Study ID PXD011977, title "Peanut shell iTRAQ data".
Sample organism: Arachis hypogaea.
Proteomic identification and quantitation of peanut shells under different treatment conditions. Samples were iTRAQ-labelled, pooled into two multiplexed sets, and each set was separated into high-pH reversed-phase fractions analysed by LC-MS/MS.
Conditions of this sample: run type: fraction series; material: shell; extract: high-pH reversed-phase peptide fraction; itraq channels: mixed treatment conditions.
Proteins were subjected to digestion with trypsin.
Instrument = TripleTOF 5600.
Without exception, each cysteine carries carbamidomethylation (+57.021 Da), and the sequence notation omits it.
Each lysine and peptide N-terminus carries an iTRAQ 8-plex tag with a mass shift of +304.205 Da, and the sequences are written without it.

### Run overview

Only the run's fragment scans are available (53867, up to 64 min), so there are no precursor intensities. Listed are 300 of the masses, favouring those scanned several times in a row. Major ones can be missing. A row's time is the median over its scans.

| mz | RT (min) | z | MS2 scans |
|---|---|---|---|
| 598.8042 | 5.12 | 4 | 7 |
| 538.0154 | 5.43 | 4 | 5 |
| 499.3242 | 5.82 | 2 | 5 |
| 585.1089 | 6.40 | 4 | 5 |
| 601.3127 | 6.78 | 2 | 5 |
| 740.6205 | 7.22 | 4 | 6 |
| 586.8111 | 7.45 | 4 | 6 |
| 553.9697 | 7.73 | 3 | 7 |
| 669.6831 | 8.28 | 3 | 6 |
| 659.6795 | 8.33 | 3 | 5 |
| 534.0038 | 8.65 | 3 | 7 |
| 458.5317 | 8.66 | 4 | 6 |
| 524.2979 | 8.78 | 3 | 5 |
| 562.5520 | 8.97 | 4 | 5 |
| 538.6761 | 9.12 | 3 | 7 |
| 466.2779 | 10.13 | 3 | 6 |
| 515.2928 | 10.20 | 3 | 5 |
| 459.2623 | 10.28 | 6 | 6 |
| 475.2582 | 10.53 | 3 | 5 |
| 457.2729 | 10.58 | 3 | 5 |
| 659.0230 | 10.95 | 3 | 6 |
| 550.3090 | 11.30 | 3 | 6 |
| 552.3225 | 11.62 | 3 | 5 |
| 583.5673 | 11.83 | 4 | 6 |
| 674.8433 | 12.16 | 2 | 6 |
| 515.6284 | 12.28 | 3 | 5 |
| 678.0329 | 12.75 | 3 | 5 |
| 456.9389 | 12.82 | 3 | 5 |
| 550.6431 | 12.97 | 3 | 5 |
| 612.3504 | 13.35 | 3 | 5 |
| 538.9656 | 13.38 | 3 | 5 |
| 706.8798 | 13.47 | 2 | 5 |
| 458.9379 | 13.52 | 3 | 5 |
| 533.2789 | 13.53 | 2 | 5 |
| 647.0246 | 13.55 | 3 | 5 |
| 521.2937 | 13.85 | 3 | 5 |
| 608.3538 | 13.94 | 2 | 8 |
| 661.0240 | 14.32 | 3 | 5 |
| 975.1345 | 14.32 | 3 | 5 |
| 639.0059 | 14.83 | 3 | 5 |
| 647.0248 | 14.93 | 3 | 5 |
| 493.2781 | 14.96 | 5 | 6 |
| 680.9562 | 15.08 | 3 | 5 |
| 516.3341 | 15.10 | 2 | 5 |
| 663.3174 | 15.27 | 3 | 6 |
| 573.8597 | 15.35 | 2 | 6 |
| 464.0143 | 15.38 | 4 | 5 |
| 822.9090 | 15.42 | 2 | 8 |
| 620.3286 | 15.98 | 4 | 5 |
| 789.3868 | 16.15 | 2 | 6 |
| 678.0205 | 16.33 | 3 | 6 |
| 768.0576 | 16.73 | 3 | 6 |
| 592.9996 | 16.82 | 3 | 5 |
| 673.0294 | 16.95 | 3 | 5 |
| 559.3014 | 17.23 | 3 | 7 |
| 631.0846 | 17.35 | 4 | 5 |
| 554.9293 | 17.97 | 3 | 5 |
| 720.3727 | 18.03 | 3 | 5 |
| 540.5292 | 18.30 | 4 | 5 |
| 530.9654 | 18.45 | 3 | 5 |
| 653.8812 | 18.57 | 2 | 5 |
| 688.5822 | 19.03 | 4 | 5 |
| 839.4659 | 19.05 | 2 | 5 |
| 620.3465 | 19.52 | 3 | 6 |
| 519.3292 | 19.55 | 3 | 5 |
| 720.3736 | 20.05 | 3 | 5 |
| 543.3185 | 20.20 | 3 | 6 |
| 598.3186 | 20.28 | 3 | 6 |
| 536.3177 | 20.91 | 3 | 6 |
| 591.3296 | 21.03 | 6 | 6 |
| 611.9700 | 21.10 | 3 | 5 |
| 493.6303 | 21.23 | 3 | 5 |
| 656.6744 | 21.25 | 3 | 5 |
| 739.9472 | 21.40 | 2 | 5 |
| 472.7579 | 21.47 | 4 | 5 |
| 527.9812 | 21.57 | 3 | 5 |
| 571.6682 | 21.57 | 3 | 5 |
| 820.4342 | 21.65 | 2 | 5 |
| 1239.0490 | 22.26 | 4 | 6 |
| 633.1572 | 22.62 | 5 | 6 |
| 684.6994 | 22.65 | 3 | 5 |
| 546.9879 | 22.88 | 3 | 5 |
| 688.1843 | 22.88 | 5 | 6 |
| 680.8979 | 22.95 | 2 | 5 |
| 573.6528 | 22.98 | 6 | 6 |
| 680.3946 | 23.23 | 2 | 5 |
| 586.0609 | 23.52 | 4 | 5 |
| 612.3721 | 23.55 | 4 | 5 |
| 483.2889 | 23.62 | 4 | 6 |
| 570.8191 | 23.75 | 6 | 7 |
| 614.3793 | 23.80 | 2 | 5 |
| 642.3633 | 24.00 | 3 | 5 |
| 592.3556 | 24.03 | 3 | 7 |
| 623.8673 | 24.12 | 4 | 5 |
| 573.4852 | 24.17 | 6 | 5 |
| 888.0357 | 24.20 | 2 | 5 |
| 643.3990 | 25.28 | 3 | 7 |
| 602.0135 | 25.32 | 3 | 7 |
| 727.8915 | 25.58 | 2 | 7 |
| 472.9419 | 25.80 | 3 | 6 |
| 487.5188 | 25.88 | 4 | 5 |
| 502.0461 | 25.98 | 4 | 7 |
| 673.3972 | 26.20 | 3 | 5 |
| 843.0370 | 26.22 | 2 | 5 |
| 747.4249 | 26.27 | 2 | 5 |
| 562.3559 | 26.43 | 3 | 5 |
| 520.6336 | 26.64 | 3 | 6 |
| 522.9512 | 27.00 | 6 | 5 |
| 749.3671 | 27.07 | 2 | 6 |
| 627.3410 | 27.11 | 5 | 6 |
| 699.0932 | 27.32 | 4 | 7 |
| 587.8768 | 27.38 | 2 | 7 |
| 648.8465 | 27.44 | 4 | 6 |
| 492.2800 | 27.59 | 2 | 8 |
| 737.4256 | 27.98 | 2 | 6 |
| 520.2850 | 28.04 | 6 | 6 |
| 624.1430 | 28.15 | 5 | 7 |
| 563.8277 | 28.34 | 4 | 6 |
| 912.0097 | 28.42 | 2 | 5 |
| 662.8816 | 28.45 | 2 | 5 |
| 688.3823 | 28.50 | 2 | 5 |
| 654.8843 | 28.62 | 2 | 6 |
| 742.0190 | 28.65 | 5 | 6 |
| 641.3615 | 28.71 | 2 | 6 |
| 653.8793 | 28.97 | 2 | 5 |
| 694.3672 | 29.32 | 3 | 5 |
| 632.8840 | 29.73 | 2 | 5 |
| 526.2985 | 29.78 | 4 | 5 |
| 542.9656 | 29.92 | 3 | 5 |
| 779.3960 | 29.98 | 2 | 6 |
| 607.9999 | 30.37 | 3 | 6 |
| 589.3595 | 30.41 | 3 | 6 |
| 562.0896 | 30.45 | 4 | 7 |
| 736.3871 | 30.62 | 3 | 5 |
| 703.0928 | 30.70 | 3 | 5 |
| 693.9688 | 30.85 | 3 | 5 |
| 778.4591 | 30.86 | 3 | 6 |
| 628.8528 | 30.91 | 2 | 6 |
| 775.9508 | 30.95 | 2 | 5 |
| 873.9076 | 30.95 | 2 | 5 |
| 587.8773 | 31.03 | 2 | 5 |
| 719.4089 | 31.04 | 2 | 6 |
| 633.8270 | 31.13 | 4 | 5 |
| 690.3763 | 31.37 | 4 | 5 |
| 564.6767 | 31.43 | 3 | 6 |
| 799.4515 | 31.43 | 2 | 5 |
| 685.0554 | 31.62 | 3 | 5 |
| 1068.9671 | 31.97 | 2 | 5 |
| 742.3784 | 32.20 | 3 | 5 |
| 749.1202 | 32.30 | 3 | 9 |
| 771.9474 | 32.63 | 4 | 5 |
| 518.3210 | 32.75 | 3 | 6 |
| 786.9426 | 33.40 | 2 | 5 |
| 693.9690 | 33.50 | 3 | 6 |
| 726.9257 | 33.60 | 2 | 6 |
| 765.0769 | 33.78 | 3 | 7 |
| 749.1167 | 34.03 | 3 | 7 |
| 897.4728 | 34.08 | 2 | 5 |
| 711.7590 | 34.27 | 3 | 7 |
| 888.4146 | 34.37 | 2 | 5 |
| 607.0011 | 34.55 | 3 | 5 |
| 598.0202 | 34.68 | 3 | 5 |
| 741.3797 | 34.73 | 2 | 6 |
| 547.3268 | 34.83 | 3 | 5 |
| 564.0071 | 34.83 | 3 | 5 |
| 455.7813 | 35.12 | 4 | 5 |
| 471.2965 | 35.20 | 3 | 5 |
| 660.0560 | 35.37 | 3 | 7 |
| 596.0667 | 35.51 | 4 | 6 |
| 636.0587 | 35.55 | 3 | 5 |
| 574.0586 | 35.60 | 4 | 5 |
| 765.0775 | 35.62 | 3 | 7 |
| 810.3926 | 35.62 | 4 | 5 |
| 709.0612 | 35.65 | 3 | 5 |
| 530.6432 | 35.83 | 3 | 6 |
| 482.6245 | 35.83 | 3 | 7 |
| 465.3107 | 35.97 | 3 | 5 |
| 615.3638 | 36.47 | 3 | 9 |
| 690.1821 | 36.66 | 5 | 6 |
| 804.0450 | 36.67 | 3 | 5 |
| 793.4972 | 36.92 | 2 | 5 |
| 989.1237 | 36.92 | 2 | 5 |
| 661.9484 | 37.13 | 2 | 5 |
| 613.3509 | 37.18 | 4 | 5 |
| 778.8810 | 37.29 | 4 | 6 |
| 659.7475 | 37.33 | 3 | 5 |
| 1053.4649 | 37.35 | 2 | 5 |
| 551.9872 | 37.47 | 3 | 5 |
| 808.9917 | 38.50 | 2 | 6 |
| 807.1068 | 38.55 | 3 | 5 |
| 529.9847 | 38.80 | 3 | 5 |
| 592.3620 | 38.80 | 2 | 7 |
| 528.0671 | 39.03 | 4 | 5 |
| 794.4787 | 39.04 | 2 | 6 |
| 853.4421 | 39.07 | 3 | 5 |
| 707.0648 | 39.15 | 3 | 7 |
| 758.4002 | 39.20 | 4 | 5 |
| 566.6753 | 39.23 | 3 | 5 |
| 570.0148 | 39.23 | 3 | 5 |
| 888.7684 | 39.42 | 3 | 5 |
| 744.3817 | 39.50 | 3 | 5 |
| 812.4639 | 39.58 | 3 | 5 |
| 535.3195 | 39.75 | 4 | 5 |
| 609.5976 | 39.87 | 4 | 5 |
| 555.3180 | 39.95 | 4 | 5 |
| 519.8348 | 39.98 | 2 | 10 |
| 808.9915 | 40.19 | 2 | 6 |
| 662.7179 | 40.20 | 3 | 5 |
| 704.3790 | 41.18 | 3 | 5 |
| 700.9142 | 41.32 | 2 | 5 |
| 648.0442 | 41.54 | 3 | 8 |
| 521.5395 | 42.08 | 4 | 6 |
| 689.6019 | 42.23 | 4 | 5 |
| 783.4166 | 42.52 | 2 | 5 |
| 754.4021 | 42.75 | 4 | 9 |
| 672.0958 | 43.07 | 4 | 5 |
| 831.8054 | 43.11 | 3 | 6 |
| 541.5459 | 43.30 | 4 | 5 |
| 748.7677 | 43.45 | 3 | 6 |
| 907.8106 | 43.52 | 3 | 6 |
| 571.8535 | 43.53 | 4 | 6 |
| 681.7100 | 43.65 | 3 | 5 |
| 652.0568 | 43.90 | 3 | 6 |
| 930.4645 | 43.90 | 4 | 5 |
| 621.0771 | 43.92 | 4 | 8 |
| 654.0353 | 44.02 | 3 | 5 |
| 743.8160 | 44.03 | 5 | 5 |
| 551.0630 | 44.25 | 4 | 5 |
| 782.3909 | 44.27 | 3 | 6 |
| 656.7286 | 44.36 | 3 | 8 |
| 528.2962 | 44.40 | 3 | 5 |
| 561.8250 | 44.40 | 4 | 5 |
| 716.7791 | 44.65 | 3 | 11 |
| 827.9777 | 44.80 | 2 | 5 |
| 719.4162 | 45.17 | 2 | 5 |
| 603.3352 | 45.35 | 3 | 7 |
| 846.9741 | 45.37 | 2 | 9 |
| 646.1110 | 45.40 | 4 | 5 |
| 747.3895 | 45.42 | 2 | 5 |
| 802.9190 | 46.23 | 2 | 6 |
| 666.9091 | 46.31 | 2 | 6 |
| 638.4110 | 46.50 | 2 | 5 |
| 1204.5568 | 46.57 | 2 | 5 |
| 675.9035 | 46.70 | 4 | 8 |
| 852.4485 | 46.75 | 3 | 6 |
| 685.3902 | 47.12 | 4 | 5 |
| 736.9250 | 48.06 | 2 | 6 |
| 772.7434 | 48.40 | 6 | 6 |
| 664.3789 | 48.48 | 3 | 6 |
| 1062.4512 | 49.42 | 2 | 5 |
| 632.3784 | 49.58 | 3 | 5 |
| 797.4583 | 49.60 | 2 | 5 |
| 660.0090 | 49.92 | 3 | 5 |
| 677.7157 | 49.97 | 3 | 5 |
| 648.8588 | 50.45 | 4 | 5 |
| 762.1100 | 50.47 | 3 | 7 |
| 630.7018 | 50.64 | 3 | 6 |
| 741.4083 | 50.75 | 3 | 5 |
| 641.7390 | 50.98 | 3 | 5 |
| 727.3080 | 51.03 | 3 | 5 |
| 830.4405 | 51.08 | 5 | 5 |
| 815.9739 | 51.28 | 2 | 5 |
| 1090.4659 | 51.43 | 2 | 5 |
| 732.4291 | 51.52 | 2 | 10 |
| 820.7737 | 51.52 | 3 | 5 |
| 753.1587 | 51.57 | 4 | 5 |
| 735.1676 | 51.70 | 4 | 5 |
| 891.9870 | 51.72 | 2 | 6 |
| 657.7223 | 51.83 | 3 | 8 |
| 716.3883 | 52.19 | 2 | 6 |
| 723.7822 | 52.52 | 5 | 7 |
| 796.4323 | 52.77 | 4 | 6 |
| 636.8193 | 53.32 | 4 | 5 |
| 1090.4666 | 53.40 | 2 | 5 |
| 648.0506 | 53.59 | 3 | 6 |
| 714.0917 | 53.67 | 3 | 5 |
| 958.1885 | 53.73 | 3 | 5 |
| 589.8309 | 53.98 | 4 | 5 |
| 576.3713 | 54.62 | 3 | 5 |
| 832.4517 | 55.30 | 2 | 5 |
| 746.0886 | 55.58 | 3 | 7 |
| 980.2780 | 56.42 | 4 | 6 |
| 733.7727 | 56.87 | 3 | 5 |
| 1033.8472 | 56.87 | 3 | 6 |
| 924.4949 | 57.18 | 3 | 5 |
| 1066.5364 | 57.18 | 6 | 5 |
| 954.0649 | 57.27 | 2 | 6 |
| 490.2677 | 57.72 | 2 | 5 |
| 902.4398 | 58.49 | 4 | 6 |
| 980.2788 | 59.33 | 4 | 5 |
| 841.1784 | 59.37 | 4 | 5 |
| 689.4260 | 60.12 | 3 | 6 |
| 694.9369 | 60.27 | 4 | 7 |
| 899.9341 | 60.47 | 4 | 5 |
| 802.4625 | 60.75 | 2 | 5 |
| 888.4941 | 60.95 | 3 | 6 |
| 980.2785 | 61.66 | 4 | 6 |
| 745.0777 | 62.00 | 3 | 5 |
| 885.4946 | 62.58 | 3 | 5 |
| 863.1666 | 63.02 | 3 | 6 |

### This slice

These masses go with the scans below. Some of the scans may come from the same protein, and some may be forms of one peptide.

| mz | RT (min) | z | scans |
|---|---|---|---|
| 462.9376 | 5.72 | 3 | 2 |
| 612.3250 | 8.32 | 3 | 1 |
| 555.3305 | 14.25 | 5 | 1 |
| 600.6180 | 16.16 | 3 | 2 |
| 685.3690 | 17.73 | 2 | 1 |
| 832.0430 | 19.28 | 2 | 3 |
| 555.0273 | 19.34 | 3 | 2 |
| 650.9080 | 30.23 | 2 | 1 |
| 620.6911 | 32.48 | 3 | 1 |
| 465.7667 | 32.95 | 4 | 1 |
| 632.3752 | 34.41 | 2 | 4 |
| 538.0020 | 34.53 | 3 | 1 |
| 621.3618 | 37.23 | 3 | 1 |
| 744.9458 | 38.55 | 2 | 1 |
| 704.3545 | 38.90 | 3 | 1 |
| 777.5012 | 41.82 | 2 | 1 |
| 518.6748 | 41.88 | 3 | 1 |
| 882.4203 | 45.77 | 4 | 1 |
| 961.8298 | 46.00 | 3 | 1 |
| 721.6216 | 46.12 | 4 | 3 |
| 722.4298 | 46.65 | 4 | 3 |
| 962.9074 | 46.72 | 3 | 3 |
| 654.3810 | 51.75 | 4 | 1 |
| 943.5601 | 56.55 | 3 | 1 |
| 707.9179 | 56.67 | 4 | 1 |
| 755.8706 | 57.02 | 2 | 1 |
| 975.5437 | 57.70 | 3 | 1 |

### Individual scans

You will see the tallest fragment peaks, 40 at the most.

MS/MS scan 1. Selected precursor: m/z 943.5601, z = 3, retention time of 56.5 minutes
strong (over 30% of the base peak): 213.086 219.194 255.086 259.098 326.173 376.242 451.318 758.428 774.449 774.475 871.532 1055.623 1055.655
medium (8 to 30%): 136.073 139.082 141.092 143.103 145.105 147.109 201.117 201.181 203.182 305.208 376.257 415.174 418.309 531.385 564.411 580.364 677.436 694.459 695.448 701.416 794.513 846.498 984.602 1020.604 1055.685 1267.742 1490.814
Potential peptides:
* APEVGLLAPDLVAYLDIPPEK	0.99
From: Thymidylate kinase (Ahy_A08g040258, A0A445BZD7)
Peak identities: 451.318 (y1 +K), 580.364 (y2 +E), 774.475 (y4 +PP), 376.257 (b1 +A), 701.416 (b4 +PEV), 758.428 (b5 +G), 871.532 (b6 +L), 984.602 (b7 +L), 1055.655 (b8 +A), 1267.742 (b10 +PD), 1055.623 (y17-H2O 2+), 326.173 (internal PEV), 136.073 (imm(Y))

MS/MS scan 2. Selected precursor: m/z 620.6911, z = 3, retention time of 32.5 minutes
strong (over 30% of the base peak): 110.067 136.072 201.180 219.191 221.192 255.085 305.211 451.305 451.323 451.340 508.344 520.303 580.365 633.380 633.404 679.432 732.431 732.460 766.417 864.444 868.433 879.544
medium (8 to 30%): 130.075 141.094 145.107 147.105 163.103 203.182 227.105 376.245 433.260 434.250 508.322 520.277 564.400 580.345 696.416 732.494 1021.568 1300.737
Potential peptides:
* TNLVFLGDGMGK	0.99
From: pectinesterase (Ahy_A03g012114, A0A445DSJ9)
Peak identities: 451.323 (y1 +K), 508.344 (y2 +G), 868.433 (y6), 520.303 (b2 +TN), 633.380 (b3 +L), 732.460 (b4 +V), 305.211 (whole tag)

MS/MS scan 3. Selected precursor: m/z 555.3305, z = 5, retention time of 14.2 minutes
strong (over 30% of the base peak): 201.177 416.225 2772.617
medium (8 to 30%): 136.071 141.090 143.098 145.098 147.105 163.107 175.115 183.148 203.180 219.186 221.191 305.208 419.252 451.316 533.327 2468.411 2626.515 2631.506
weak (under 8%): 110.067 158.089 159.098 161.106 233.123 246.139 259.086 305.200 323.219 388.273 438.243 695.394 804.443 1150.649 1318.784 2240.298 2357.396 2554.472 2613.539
Potential peptides:
* IDRGEFKPLPYKPGSR	0.90
From: Glucose-6-phosphate 1-dehydrogenase (Ahy_A01g003929, A0A445EUJ0)
Peak identities: 416.225 (y4), 1318.784 (y9), 2240.298 (y14), 533.327 (b2 +ID), 438.243 (b5 2+ +RGE), 2357.396 (b12), 2772.617 (precursor)

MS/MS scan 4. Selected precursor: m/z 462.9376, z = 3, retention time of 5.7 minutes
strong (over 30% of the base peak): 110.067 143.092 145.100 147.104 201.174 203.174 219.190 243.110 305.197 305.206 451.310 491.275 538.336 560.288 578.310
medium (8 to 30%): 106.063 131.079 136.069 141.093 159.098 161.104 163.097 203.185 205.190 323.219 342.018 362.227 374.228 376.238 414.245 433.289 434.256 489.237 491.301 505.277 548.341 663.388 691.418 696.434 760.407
Potential peptides:
* GESLSASK	0.40
* something else	0.60
From: Subtilisin-like protease SBT5.3 (Ahy_B04g069032, A0A444ZBE7), if the peptide is right
Peak identities: 451.310 (y1 +K), 305.197 (y3 2+ +AS), 362.227 (b1 +G), 491.275 (b2 +E), 578.310 (b3 +S), 560.288 (b3-H2O), 760.407 (b5-H2O)

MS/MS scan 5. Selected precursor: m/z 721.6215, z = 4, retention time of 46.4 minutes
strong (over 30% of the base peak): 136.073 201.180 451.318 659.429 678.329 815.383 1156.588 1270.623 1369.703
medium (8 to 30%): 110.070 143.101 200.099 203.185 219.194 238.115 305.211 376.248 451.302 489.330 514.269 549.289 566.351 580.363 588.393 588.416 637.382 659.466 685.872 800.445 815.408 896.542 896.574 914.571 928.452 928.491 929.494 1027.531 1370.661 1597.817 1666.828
Potential peptides:
* EDEHLVENVLDSAAQEYADK	0.99
From: V-type proton ATPase subunit E (Ahy_A03g012779, A0A445DU44)
Peak identities: 451.318 (y1 +K), 566.351 (y2 +D), 637.382 (y3 +A), 800.445 (y4 +Y), 929.494 (y5 +E), 549.289 (b2 +ED), 678.329 (b3 +E), 815.383 (b4 +H), 928.452 (b5 +L), 1027.531 (b6 +V), 514.269 (b6 2+), 1156.588 (b7 +E), 1270.623 (b8 +N), 1369.703 (b9 +V), 1597.817 (b11 +LD), 1666.828 (b12-H2O), 110.070 (imm(H)), 136.073 (imm(Y)), 305.211 (whole tag)

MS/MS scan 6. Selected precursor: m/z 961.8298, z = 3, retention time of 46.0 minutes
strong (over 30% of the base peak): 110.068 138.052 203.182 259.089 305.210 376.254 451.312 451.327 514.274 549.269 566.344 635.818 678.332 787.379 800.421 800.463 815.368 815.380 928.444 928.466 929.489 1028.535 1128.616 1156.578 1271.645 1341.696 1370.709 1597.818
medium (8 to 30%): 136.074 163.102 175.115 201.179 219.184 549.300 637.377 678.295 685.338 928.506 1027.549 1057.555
The same neutral mass as scan 5, at another charge and at about the same time. The peaks in common include scan 5's b6, b6 2+, b7, b11, y1, y2, y3 and y5.
Potential peptides:
* EDEHLVENVLDSAAQEYADK	0.99
From: V-type proton ATPase subunit E (Ahy_A03g012779, A0A445DU44)
Peak identities: 451.312 (y1 +K), 566.344 (y2 +D), 637.377 (y3 +A), 929.489 (y5 +EY), 1057.555 (y6 +Q), 678.332 (b3 +EDE), 815.380 (b4 +H), 928.466 (b5 +L), 1027.549 (b6 +V), 514.274 (b6 2+), 1156.578 (b7 +E), 635.818 (b8 2+ +N), 685.338 (b9 2+ +V), 1597.818 (b11 +LD), 136.074 (imm(Y))

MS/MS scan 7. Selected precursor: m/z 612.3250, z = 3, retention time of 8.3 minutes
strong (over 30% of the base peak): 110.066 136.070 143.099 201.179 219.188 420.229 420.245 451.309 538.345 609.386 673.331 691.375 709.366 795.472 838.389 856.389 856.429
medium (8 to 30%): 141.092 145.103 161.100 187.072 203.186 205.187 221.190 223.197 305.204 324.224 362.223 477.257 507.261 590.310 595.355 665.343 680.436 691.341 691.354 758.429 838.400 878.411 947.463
Potential peptides:
* DSTTM(ox)IADAASK	0.99
From: RuBisCO large subunit-binding protein subunit alpha (Ahy_A03g016918, A0A445E4X3)
Peak identities: 451.309 (y1 +K), 538.345 (y2 +S), 609.386 (y3 +A), 680.436 (y4 +A), 420.245 (b1 +D), 709.366 (b4 +STT), 856.389 (b5 +M(ox)), 590.310 (b3-H2O), 691.354 (b4-H2O), 838.389 (b5-H2O)

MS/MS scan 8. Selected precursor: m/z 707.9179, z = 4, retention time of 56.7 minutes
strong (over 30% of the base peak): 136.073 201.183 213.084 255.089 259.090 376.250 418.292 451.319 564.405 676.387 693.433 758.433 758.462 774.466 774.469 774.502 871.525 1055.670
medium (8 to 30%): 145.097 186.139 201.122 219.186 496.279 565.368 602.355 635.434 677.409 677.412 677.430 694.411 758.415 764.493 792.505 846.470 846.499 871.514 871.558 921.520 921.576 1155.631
Same neutral mass as scan 1, in a different charge state and at about the same time. Shared peaks include that scan's b1, b5, b6, y1 and y4.
Potential peptides:
* APEVGLLAPDLVAYLDIPPEK	0.90
From: Thymidylate kinase (Ahy_A08g040258, A0A445BZD7)
Peak identities: 451.319 (y1 +K), 677.412 (y3 +PE), 774.466 (y4 +P), 376.250 (b1 +A), 758.433 (b5), 871.514 (b6 +L), 496.279 (internal PEVGL), 136.073 (imm(Y))

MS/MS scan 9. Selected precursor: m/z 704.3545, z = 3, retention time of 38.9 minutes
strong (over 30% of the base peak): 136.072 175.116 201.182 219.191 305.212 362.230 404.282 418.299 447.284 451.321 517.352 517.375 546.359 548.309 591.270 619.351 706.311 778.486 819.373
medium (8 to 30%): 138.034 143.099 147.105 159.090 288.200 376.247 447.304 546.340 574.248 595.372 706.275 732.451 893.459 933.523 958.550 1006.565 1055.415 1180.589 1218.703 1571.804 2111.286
Potential peptides:
* GWALSNMDLIDQCQR	0.99
From: Endoplasmic reticulum vesicle transporter C-terminal domain-containing protein (Ahy_B03g062210, A0A444ZTG5)
Peak identities: 175.116 (y1 +R), 591.270 (y4 +QCQ), 819.373 (y6 +ID), 362.230 (b1 +G), 548.309 (b2 +W), 619.351 (b3 +A), 933.523 (b6 +LSN), 574.248 (y4-NH3), 159.090 (imm(W)), 305.212 (whole tag)

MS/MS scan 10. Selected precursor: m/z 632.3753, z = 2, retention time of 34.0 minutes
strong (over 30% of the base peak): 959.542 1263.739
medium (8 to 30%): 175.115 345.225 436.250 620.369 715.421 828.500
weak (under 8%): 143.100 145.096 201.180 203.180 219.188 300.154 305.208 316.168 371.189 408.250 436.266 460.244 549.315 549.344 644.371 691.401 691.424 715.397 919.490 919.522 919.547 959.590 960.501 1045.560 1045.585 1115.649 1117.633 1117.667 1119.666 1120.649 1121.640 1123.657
Potential peptides:
* MIAAIDAVR	0.99
From: Chorismate synthase (Ahy_B06g080762, A0A444YJ24)
Peak identities: 345.225 (y3 +AVR), 460.244 (y4 +D), 644.371 (y6 +AI), 715.421 (y7 +A), 828.500 (y8 +I), 436.250 (b1 +M), 549.344 (b2 +I), 620.369 (b3 +A), 691.401 (b4 +A), 919.522 (b6 +ID), 1263.739 (precursor), 300.154 (internal AID), 371.189 (internal AAID)

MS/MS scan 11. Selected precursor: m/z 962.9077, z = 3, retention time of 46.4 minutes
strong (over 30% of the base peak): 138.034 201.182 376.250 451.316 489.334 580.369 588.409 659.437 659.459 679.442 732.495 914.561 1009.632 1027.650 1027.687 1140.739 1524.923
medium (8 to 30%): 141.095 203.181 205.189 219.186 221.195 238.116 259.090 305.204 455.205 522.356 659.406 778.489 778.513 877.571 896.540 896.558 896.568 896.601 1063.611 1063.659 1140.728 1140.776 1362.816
Potential peptides:
* ALVAPASLIAQNAGIEGEVVVEK	0.99
From: RuBisCO large subunit-binding protein subunit alpha (Ahy_A03g016918, A0A445E4X3)
Peak identities: 451.316 (y1 +K), 580.369 (y2 +E), 679.442 (y3 +V), 778.489 (y4 +V), 877.571 (y5 +V), 1063.611 (y7 +GE), 376.250 (b1 +A), 489.334 (b2 +L), 588.409 (b3 +V), 659.437 (b4 +A), 914.561 (b7 +PAS), 1027.650 (b8 +L), 1140.728 (b9 +I), 1524.923 (b13), 896.558 (b7-H2O), 1009.632 (b8-H2O)

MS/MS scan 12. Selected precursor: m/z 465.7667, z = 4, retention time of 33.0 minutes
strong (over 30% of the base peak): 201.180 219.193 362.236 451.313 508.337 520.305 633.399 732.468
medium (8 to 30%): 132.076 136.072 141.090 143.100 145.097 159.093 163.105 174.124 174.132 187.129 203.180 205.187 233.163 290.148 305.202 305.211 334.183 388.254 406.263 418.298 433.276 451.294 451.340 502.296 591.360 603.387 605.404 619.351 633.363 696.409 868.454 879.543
Same neutral mass as scan 2, at another charge and at about the same time. Shared peaks include that scan's b2, b4, y1, y2 and y6.
Potential peptides:
* TNLVFLGDGMGK	0.99
From: pectinesterase (Ahy_A03g012114, A0A445DSJ9)
Peak identities: 451.313 (y1 +K), 508.337 (y2 +G), 696.409 (y4 +GM), 868.454 (y6 +GD), 406.263 (b1 +T), 520.305 (b2 +N), 633.399 (b3 +L), 732.468 (b4 +V), 879.543 (b5 +F), 502.296 (b2-H2O), 605.404 (a3)

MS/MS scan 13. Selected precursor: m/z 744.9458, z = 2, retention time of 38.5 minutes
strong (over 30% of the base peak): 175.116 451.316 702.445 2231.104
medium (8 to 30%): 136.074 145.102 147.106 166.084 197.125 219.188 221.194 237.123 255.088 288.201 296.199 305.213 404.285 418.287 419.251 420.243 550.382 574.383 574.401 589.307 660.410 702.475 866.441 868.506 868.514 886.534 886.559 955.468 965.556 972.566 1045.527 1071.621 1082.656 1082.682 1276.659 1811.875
Potential peptides:
* VGIQPSPVVAAF	0.99
From: Subtilisin-like protease SBT1.7 (Ahy_A01g003473, A0A445ETI5)
Peak identities: 166.084 (y1 +F), 237.123 (y2 +A), 404.285 (b1 +V), 574.383 (b3 +GI), 702.445 (b4 +Q), 886.534 (b6 +PS), 1082.656 (b8 +PV), 868.514 (b6-H2O), 965.556 (b7-H2O), 296.199 (internal PVV), 305.213 (whole tag)

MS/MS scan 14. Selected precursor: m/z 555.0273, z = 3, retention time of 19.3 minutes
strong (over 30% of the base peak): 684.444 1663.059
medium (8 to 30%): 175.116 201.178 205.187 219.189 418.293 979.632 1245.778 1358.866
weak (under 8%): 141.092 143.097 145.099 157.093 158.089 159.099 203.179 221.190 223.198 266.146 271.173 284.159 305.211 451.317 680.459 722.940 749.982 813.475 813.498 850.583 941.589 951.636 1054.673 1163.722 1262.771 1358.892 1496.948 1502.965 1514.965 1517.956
Potential peptides:
* LKEPSVLLR	0.99
From: V-type proton ATPase subunit E (Ahy_A03g012779, A0A445DU44)
Peak identities: 175.116 (y1 +R), 684.444 (y6), 813.475 (y7 +E), 1245.778 (y8 +K), 418.293 (b1 +L), 850.583 (b2 +K), 979.632 (b3 +E), 1163.722 (b5 +PS), 1262.771 (b6 +V), 158.089 (y1-NH3), 271.173 (y2-NH3), 1358.866 (b7-NH3), 951.636 (a3), 1663.059 (precursor), 266.146 (internal PSV-H2O), 284.159 (internal PSV), 305.211 (whole tag)

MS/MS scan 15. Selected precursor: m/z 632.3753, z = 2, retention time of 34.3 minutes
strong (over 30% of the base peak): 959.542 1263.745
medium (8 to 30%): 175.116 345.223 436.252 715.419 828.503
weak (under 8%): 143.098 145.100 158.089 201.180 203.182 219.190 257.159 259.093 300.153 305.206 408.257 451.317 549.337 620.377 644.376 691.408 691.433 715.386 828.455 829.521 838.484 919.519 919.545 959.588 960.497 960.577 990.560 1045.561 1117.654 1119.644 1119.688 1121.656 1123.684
Same precursor as scan 10 and at about the same time. The peaks in common include scan 10's b2, b3, b4, b6, y3, y6, y7 and y8.
Potential peptides:
* MIAAIDAVR	0.99
From: Chorismate synthase (Ahy_B06g080762, A0A444YJ24)
Peak identities: 175.116 (y1 +R), 345.223 (y3 +AV), 644.376 (y6 +AID), 715.419 (y7 +A), 828.503 (y8 +I), 436.252 (b1 +M), 549.337 (b2 +I), 620.377 (b3 +A), 691.408 (b4 +A), 919.519 (b6 +ID), 990.560 (b7 +A), 257.159 (y2-NH3), 408.257 (a1), 1263.745 (precursor)

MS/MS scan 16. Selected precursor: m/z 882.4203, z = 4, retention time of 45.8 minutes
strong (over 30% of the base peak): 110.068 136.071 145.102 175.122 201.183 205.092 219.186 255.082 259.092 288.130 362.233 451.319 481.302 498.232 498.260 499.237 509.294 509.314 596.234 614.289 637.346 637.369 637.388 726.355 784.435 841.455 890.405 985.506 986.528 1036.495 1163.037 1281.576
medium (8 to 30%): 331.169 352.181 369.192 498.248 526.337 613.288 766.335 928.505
Potential peptides:
* GFQFGSGFAGTFLTGSEHNDEFYIDEHGR	0.90
From: Chorismate synthase (Ahy_B06g080762, A0A444YJ24)
Peak identities: 175.122 (y1 +R), 498.248 (y4 +EHG), 205.092 (y5 3+ +D), 726.355 (y6 +I), 1036.495 (y8 +FY), 766.335 (y12 2+), 362.233 (b1 +G), 509.294 (b2 +F), 637.369 (b3 +Q), 784.435 (b4 +F), 841.455 (b5 +G), 985.506 (b7 +SG), 596.234 (y5-NH3), 481.302 (a2)

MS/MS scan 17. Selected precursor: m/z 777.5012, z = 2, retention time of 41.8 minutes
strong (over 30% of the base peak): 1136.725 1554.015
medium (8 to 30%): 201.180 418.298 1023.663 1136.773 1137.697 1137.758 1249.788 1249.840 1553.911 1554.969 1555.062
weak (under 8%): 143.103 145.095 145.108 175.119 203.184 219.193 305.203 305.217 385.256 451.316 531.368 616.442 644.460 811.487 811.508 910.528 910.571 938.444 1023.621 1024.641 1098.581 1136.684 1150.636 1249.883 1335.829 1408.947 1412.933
Potential peptides:
* IIIVANQLPIR	0.99
From: alpha,alpha-trehalose-phosphate synthase (UDP-forming) (Ahy_A03g010784, A0A445DNG9)
Peak identities: 175.119 (y1 +R), 385.256 (y3 +PI), 811.487 (y7), 1023.621 (y9 +IV), 1136.725 (y10 +I), 418.298 (b1 +I), 644.460 (b3 +II), 1249.788 (b9-NH3), 1554.015 (precursor)

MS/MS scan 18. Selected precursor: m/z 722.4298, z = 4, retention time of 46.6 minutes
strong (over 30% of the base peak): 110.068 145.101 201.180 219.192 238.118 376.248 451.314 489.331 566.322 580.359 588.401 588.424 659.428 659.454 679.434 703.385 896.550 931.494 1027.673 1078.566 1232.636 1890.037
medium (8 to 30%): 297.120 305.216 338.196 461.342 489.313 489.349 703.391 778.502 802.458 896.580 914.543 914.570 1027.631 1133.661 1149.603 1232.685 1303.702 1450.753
Same neutral mass as scan 11, at another charge and at about the same time. Recurring here: that scan's b3, b4, b7, b8, y1, y2, y3 and y4.
Potential peptides:
* ALVAPASLIAQNAGIEGEVVVEK	0.90
From: RuBisCO large subunit-binding protein subunit alpha (Ahy_A03g016918, A0A445E4X3)
Peak identities: 451.314 (y1 +K), 580.359 (y2 +E), 679.434 (y3 +V), 778.502 (y4 +V), 376.248 (b1 +A), 489.331 (b2 +L), 588.401 (b3 +V), 659.428 (b4 +A), 914.570 (b7 +PAS), 1027.631 (b8 +L), 896.550 (b7-H2O), 461.342 (a2)

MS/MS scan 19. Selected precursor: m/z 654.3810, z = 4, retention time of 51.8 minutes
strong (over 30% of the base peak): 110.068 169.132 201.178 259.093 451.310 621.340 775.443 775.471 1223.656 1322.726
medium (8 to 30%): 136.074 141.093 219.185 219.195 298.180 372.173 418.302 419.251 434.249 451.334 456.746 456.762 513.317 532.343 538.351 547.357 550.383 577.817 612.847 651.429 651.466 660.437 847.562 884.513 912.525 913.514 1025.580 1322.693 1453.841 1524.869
Potential peptides:
* ELLDHLESVLANEPVTVK	0.99
From: alpha,alpha-trehalose-phosphate synthase (UDP-forming) (Ahy_A03g010784, A0A445DNG9)
Peak identities: 451.310 (y1 +K), 550.383 (y2 +V), 651.429 (y3 +T), 847.562 (y5 +PV), 434.249 (b1 +E), 775.443 (b4 +LLD), 912.525 (b5 +H), 456.762 (b5 2+), 1025.580 (b6 +L), 577.817 (b7 2+ +E), 621.340 (b8 2+ +S), 1453.841 (b10 +VL), 1524.869 (b11 +A), 1223.656 (b8-H2O), 1322.726 (b9-H2O), 884.513 (a5), 110.068 (imm(H))

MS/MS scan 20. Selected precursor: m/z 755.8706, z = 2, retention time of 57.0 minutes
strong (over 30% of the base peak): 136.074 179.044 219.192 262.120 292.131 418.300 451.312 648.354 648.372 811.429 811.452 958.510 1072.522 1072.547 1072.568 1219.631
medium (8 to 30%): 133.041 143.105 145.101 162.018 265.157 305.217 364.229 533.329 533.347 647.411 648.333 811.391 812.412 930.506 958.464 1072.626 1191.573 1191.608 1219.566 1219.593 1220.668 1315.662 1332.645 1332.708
Potential peptides:
* IDDYFNFLC	0.99
From: Subtilisin-like protease SBT5.3 (Ahy_B04g069032, A0A444ZBE7)
Peak identities: 292.131 (y2 +LC), 418.300 (b1 +I), 533.329 (b2 +D), 648.354 (b3 +D), 811.429 (b4 +Y), 958.464 (b5 +F), 1072.522 (b6 +N), 1219.593 (b7 +F), 1315.662 (b8-NH3), 1191.608 (a7), 136.074 (imm(Y))

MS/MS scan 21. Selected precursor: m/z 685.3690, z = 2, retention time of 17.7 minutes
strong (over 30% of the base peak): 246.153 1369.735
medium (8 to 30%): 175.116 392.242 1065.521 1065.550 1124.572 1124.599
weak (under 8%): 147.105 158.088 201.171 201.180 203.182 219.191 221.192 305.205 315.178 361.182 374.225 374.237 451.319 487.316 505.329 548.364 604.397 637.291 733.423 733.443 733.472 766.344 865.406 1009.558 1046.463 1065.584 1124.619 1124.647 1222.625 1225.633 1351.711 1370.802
Potential peptides:
* SIVEFEN(deam)AR	0.99
From: RuBisCO large subunit-binding protein subunit alpha (Ahy_A03g016918, A0A445E4X3)
Peak identities: 175.116 (y1 +R), 246.153 (y2 +A), 361.182 (y3 +N(deam)), 637.291 (y5 +FE), 766.344 (y6 +E), 865.406 (y7 +V), 392.242 (b1 +S), 505.329 (b2 +I), 604.397 (b3 +V), 733.443 (b4 +E), 1009.558 (b6 +FE), 1124.572 (b7 +N(deam)), 487.316 (b2-H2O)

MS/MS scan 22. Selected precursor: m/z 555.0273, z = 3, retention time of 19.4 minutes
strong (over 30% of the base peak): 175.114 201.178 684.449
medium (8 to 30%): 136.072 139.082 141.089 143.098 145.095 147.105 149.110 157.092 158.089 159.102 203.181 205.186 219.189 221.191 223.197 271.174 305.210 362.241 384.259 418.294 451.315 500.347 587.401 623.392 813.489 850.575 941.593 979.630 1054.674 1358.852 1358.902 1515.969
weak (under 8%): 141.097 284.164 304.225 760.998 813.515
The same precursor as scan 14 and at about the same time. Recurring here: that scan's b1, b3, y6 and y7.
Potential peptides:
* LKEPSVLLR	0.99
From: V-type proton ATPase subunit E (Ahy_A03g012779, A0A445DU44)
Peak identities: 500.347 (y4), 684.449 (y6 +PS), 813.489 (y7 +E), 623.392 (y8 2+ +K), 418.294 (b1 +L), 979.630 (b3 +KE), 158.089 (y1-NH3), 271.174 (y2-NH3), 384.259 (y3-NH3), 1358.852 (b7-NH3), 305.210 (whole tag)

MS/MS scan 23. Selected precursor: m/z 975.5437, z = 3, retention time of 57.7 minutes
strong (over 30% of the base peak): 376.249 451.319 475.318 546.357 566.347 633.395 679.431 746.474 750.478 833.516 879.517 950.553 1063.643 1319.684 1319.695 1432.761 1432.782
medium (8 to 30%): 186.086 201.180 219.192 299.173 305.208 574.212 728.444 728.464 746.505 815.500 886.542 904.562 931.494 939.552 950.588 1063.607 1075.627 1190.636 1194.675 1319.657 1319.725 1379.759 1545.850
Potential peptides:
* AVASISAGNDELIGQMIAEAIDK	0.99
From: RuBisCO large subunit-binding protein subunit alpha (Ahy_A03g016918, A0A445E4X3)
Peak identities: 451.319 (y1 +K), 566.347 (y2 +D), 679.431 (y3 +I), 750.478 (y4 +A), 879.517 (y5 +E), 950.553 (y6 +A), 1063.643 (y7 +I), 1194.675 (y8 +M), 1379.759 (y10 +GQ), 376.249 (b1 +A), 475.318 (b2 +V), 546.357 (b3 +A), 633.395 (b4 +S), 746.474 (b5 +I), 833.516 (b6 +S), 1190.636 (b10), 1319.684 (b11 +E), 1432.761 (b12 +L), 1545.850 (b13 +I), 728.464 (b5-H2O), 815.500 (b6-H2O), 886.542 (b7-H2O), 186.086 (internal GQ), 299.173 (internal IGQ)

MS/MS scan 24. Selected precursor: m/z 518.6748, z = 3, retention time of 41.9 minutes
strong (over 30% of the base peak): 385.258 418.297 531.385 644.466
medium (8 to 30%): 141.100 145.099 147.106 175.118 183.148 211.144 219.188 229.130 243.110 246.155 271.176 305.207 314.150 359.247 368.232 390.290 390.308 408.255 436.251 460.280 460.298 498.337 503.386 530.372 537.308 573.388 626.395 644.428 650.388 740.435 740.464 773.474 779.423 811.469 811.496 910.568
The same neutral mass as scan 17, in a different charge state and at about the same time. Shared peaks include scan 17's b1, b3, y1, y3 and y7.
Potential peptides:
* IIIVANQLPIR	0.99
From: alpha,alpha-trehalose-phosphate synthase (UDP-forming) (Ahy_A03g010784, A0A445DNG9)
Peak identities: 175.118 (y1 +R), 385.258 (y3 +PI), 498.337 (y4 +L), 626.395 (y5 +Q), 740.435 (y6 +N), 811.469 (y7 +A), 418.297 (b1 +I), 531.385 (b2 +I), 644.466 (b3 +I), 271.176 (y2-NH3), 368.232 (y3-NH3), 390.308 (a1), 503.386 (a2), 183.148 (internal LP-CO), 211.144 (internal LP), 243.110 (internal NQ)

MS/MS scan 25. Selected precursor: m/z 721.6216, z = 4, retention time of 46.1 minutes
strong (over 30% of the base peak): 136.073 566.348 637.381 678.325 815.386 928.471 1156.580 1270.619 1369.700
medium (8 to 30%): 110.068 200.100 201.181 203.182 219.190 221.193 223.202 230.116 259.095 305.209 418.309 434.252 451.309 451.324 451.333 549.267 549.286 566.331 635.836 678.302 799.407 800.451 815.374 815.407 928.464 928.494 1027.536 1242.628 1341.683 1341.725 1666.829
Same precursor as scan 5 and at about the same time. Shared peaks include that scan's b6, b7, b8, b9, y1, y2, y3 and y4.
Potential peptides:
* EDEHLVENVLDSAAQEYADK	0.99
From: V-type proton ATPase subunit E (Ahy_A03g012779, A0A445DU44)
Peak identities: 451.324 (y1 +K), 566.348 (y2 +D), 637.381 (y3 +A), 800.451 (y4 +Y), 434.252 (b1 +E), 549.286 (b2 +D), 678.325 (b3 +E), 815.386 (b4 +H), 928.471 (b5 +L), 1027.536 (b6 +V), 1156.580 (b7 +E), 1270.619 (b8 +N), 1369.700 (b9 +V), 799.407 (b11 2+ +LD), 1666.829 (b12-H2O), 1242.628 (a8), 230.116 (internal SAA), 136.073 (imm(Y))

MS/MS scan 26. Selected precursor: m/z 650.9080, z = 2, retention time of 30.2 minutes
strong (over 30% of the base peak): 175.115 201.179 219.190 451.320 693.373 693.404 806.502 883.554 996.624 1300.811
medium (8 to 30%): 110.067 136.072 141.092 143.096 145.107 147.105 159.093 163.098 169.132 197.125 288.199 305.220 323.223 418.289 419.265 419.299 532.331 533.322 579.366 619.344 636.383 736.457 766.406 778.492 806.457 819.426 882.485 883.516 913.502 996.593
Potential peptides:
* IFTPLLHR	0.85
* something else	0.15
From: Glucose-6-phosphate 1-dehydrogenase (Ahy_A01g003929, A0A445EUJ0)
Peak identities: 175.115 (y1 +R), 736.457 (y6), 883.516 (y7 +F), 418.289 (b1 +I), 1300.811 (precursor)

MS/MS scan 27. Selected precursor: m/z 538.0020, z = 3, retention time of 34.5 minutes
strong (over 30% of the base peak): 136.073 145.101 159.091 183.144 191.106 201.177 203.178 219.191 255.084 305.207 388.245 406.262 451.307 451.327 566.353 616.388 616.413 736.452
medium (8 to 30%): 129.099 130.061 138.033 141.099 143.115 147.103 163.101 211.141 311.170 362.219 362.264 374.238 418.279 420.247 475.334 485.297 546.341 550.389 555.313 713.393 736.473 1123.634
Potential peptides:
* TPLFLGLDK	0.99
From: Subtilisin-like protease SBT1.7 (Ahy_A01g003473, A0A445ETI5)
Peak identities: 451.327 (y1 +K), 566.353 (y2 +D), 736.452 (y4 +GL), 406.262 (b1 +T), 616.388 (b3 +PL), 546.341 (y7-H2O 2+), 485.297 (b2-H2O)

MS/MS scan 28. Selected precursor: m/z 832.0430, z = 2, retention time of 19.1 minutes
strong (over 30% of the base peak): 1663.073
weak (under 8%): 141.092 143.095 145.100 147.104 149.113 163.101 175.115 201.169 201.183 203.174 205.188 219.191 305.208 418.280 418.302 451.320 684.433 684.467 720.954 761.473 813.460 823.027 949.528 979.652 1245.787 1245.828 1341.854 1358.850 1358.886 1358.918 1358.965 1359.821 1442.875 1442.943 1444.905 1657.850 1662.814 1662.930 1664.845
The same neutral mass as scan 14, at another charge and at about the same time. The peaks in common include that scan's b1, b3, y6 and y8.
Potential peptides:
* LKEPSVLLR	0.85
* something else	0.15
From: V-type proton ATPase subunit E (Ahy_A03g012779, A0A445DU44)
Peak identities: 684.433 (y6), 1245.787 (y8 +KE), 418.302 (b1 +L), 979.652 (b3 +KE), 1358.850 (b7-NH3), 823.027 (precursor-H2O 2+), 1663.073 (precursor)

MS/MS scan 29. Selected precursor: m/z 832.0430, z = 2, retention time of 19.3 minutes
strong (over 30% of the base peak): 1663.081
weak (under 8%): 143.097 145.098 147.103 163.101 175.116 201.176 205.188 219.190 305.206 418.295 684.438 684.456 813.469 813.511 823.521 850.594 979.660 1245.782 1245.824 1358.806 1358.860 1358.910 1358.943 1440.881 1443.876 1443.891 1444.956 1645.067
The same precursor as scan 28 and at about the same time. Recurring here: that scan's b1, y6 and y8.
Potential peptides:
* LKEPSVLLR	0.90
From: V-type proton ATPase subunit E (Ahy_A03g012779, A0A445DU44)
Peak identities: 175.116 (y1 +R), 684.438 (y6), 1245.782 (y8 +KE), 418.295 (b1 +L), 850.594 (b2 +K), 823.521 (precursor-NH3 2+)

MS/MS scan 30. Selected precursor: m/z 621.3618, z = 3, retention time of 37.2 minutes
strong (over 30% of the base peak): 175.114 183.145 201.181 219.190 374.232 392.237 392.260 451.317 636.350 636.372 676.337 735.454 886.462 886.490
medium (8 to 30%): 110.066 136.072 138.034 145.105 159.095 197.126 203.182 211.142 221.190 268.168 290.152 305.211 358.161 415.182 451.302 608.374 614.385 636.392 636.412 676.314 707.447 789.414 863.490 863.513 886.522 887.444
Potential peptides:
* SPFVQIPLGVTEDR	0.75
* something else	0.25
From: Mg-protoporphyrin IX chelatase (Ahy_B05g078844, A0A444Z872), if the peptide is right
Peak identities: 676.337 (y6), 789.414 (y7 +L), 886.462 (y8 +P), 392.237 (b1 +S), 636.372 (b3 +PF), 863.490 (b5 +VQ), 608.374 (a3), 268.168 (internal PLG), 305.211 (whole tag)

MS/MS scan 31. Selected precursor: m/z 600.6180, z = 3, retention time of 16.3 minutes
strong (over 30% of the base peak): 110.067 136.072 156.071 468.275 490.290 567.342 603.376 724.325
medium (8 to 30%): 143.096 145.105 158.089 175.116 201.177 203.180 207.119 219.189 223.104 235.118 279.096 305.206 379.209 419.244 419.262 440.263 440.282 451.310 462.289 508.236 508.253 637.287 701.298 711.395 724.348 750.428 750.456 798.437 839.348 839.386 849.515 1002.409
Potential peptides:
* YVSGSYDSEEGFR	0.99
From: Glucose-6-phosphate 1-dehydrogenase (Ahy_A01g003929, A0A445EUJ0)
Peak identities: 175.116 (y1 +R), 379.209 (y3 +GF), 508.253 (y4 +E), 637.287 (y5 +E), 724.325 (y6 +S), 839.348 (y7 +D), 1002.409 (y8 +Y), 468.275 (b1 +Y), 567.342 (b2 +V), 711.395 (b4 +SG), 798.437 (b5 +S), 158.089 (y1-NH3), 440.282 (a1)

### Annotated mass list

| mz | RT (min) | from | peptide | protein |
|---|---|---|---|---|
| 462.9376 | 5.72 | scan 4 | GESLSASK (only a guess) | Subtilisin-like protease SBT5.3 (A0A444ZBE7), if the peptide is right |
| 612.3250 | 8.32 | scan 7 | DSTTM(ox)IADAASK | RuBisCO large subunit-binding protein subunit alpha (A0A445E4X3) |
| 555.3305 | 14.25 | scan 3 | IDRGEFKPLPYKPGSR | Glucose-6-phosphate 1-dehydrogenase (A0A445EUJ0) |
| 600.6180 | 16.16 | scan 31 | YVSGSYDSEEGFR | Glucose-6-phosphate 1-dehydrogenase (A0A445EUJ0) |
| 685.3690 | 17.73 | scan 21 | SIVEFEN(deam)AR | RuBisCO large subunit-binding protein subunit alpha (A0A445E4X3) |
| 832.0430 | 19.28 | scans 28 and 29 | LKEPSVLLR | V-type proton ATPase subunit E (A0A445DU44) |
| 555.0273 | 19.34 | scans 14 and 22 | LKEPSVLLR | V-type proton ATPase subunit E (A0A445DU44) |
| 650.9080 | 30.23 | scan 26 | IFTPLLHR | Glucose-6-phosphate 1-dehydrogenase (A0A445EUJ0) |
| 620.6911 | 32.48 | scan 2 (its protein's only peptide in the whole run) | TNLVFLGDGMGK | pectinesterase (A0A445DSJ9) (rests on one peptide) |
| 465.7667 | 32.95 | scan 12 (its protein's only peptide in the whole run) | TNLVFLGDGMGK | pectinesterase (A0A445DSJ9) (rests on one peptide) |
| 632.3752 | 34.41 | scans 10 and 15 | MIAAIDAVR | Chorismate synthase (A0A444YJ24) |
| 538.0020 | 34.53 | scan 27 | TPLFLGLDK | Subtilisin-like protease SBT1.7 (A0A445ETI5) |
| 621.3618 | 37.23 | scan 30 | SPFVQIPLGVTEDR (uncertain) | Mg-protoporphyrin IX chelatase (A0A444Z872), if the peptide is right |
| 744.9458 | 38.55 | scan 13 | VGIQPSPVVAAF | Subtilisin-like protease SBT1.7 (A0A445ETI5) |
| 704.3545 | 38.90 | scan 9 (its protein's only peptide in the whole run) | GWALSNMDLIDQCQR | Endoplasmic reticulum vesicle transporter C-terminal domain-containing protein (A0A444ZTG5) (rests on one peptide) |
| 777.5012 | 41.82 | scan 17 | IIIVANQLPIR | alpha,alpha-trehalose-phosphate synthase (UDP-forming) (A0A445DNG9) |
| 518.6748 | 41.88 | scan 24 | IIIVANQLPIR | alpha,alpha-trehalose-phosphate synthase (UDP-forming) (A0A445DNG9) |
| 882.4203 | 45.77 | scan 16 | GFQFGSGFAGTFLTGSEHNDEFYIDEHGR | Chorismate synthase (A0A444YJ24) |
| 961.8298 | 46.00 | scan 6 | EDEHLVENVLDSAAQEYADK | V-type proton ATPase subunit E (A0A445DU44) |
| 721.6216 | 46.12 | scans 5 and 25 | EDEHLVENVLDSAAQEYADK | V-type proton ATPase subunit E (A0A445DU44) |
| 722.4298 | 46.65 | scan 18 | ALVAPASLIAQNAGIEGEVVVEK | RuBisCO large subunit-binding protein subunit alpha (A0A445E4X3) |
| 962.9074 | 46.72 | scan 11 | ALVAPASLIAQNAGIEGEVVVEK | RuBisCO large subunit-binding protein subunit alpha (A0A445E4X3) |
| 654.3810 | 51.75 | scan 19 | ELLDHLESVLANEPVTVK | alpha,alpha-trehalose-phosphate synthase (UDP-forming) (A0A445DNG9) |
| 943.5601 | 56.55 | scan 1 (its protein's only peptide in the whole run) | APEVGLLAPDLVAYLDIPPEK | Thymidylate kinase (A0A445BZD7) (rests on one peptide) |
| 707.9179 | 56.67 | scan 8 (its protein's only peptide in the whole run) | APEVGLLAPDLVAYLDIPPEK | Thymidylate kinase (A0A445BZD7) (rests on one peptide) |
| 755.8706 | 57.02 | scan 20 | IDDYFNFLC | Subtilisin-like protease SBT5.3 (A0A444ZBE7) |
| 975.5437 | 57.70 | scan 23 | AVASISAGNDELIGQMIAEAIDK | RuBisCO large subunit-binding protein subunit alpha (A0A445E4X3) |

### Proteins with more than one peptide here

- Scans 3, 26 and 31: 3 peptides of Glucose-6-phosphate 1-dehydrogenase (Ahy_A01g003929, A0A445EUJ0). These scans cover residues 113-125 and 433-456 of its 961 residues.
- Scans 5, 6, 14, 22, 25, 28 and 29: 2 peptides of V-type proton ATPase subunit E (Ahy_A03g012779, A0A445DU44). These scans cover residues 125-133 and 137-156 of its 230 residues.
- Scans 7, 11, 18, 21 and 23: 4 peptides of RuBisCO large subunit-binding protein subunit alpha (Ahy_A03g016918, A0A445E4X3). These scans cover residues 262-284, 327-335, 444-455 and 564-586 of its 658 residues.
- Scans 10, 15 and 16: 2 peptides of Chorismate synthase (Ahy_B06g080762, A0A444YJ24). These scans cover residues 720-728 and 773-801 of its 1202 residues.
- Scans 13 and 27: 2 peptides of Subtilisin-like protease SBT1.7 (Ahy_A01g003473, A0A445ETI5). These scans cover residues 110-118 and 477-488 of its 755 residues.
- Scans 17, 19 and 24: 2 peptides of alpha,alpha-trehalose-phosphate synthase (UDP-forming) (Ahy_A03g010784, A0A445DNG9). These scans cover residues 63-73 and 731-748 of its 854 residues.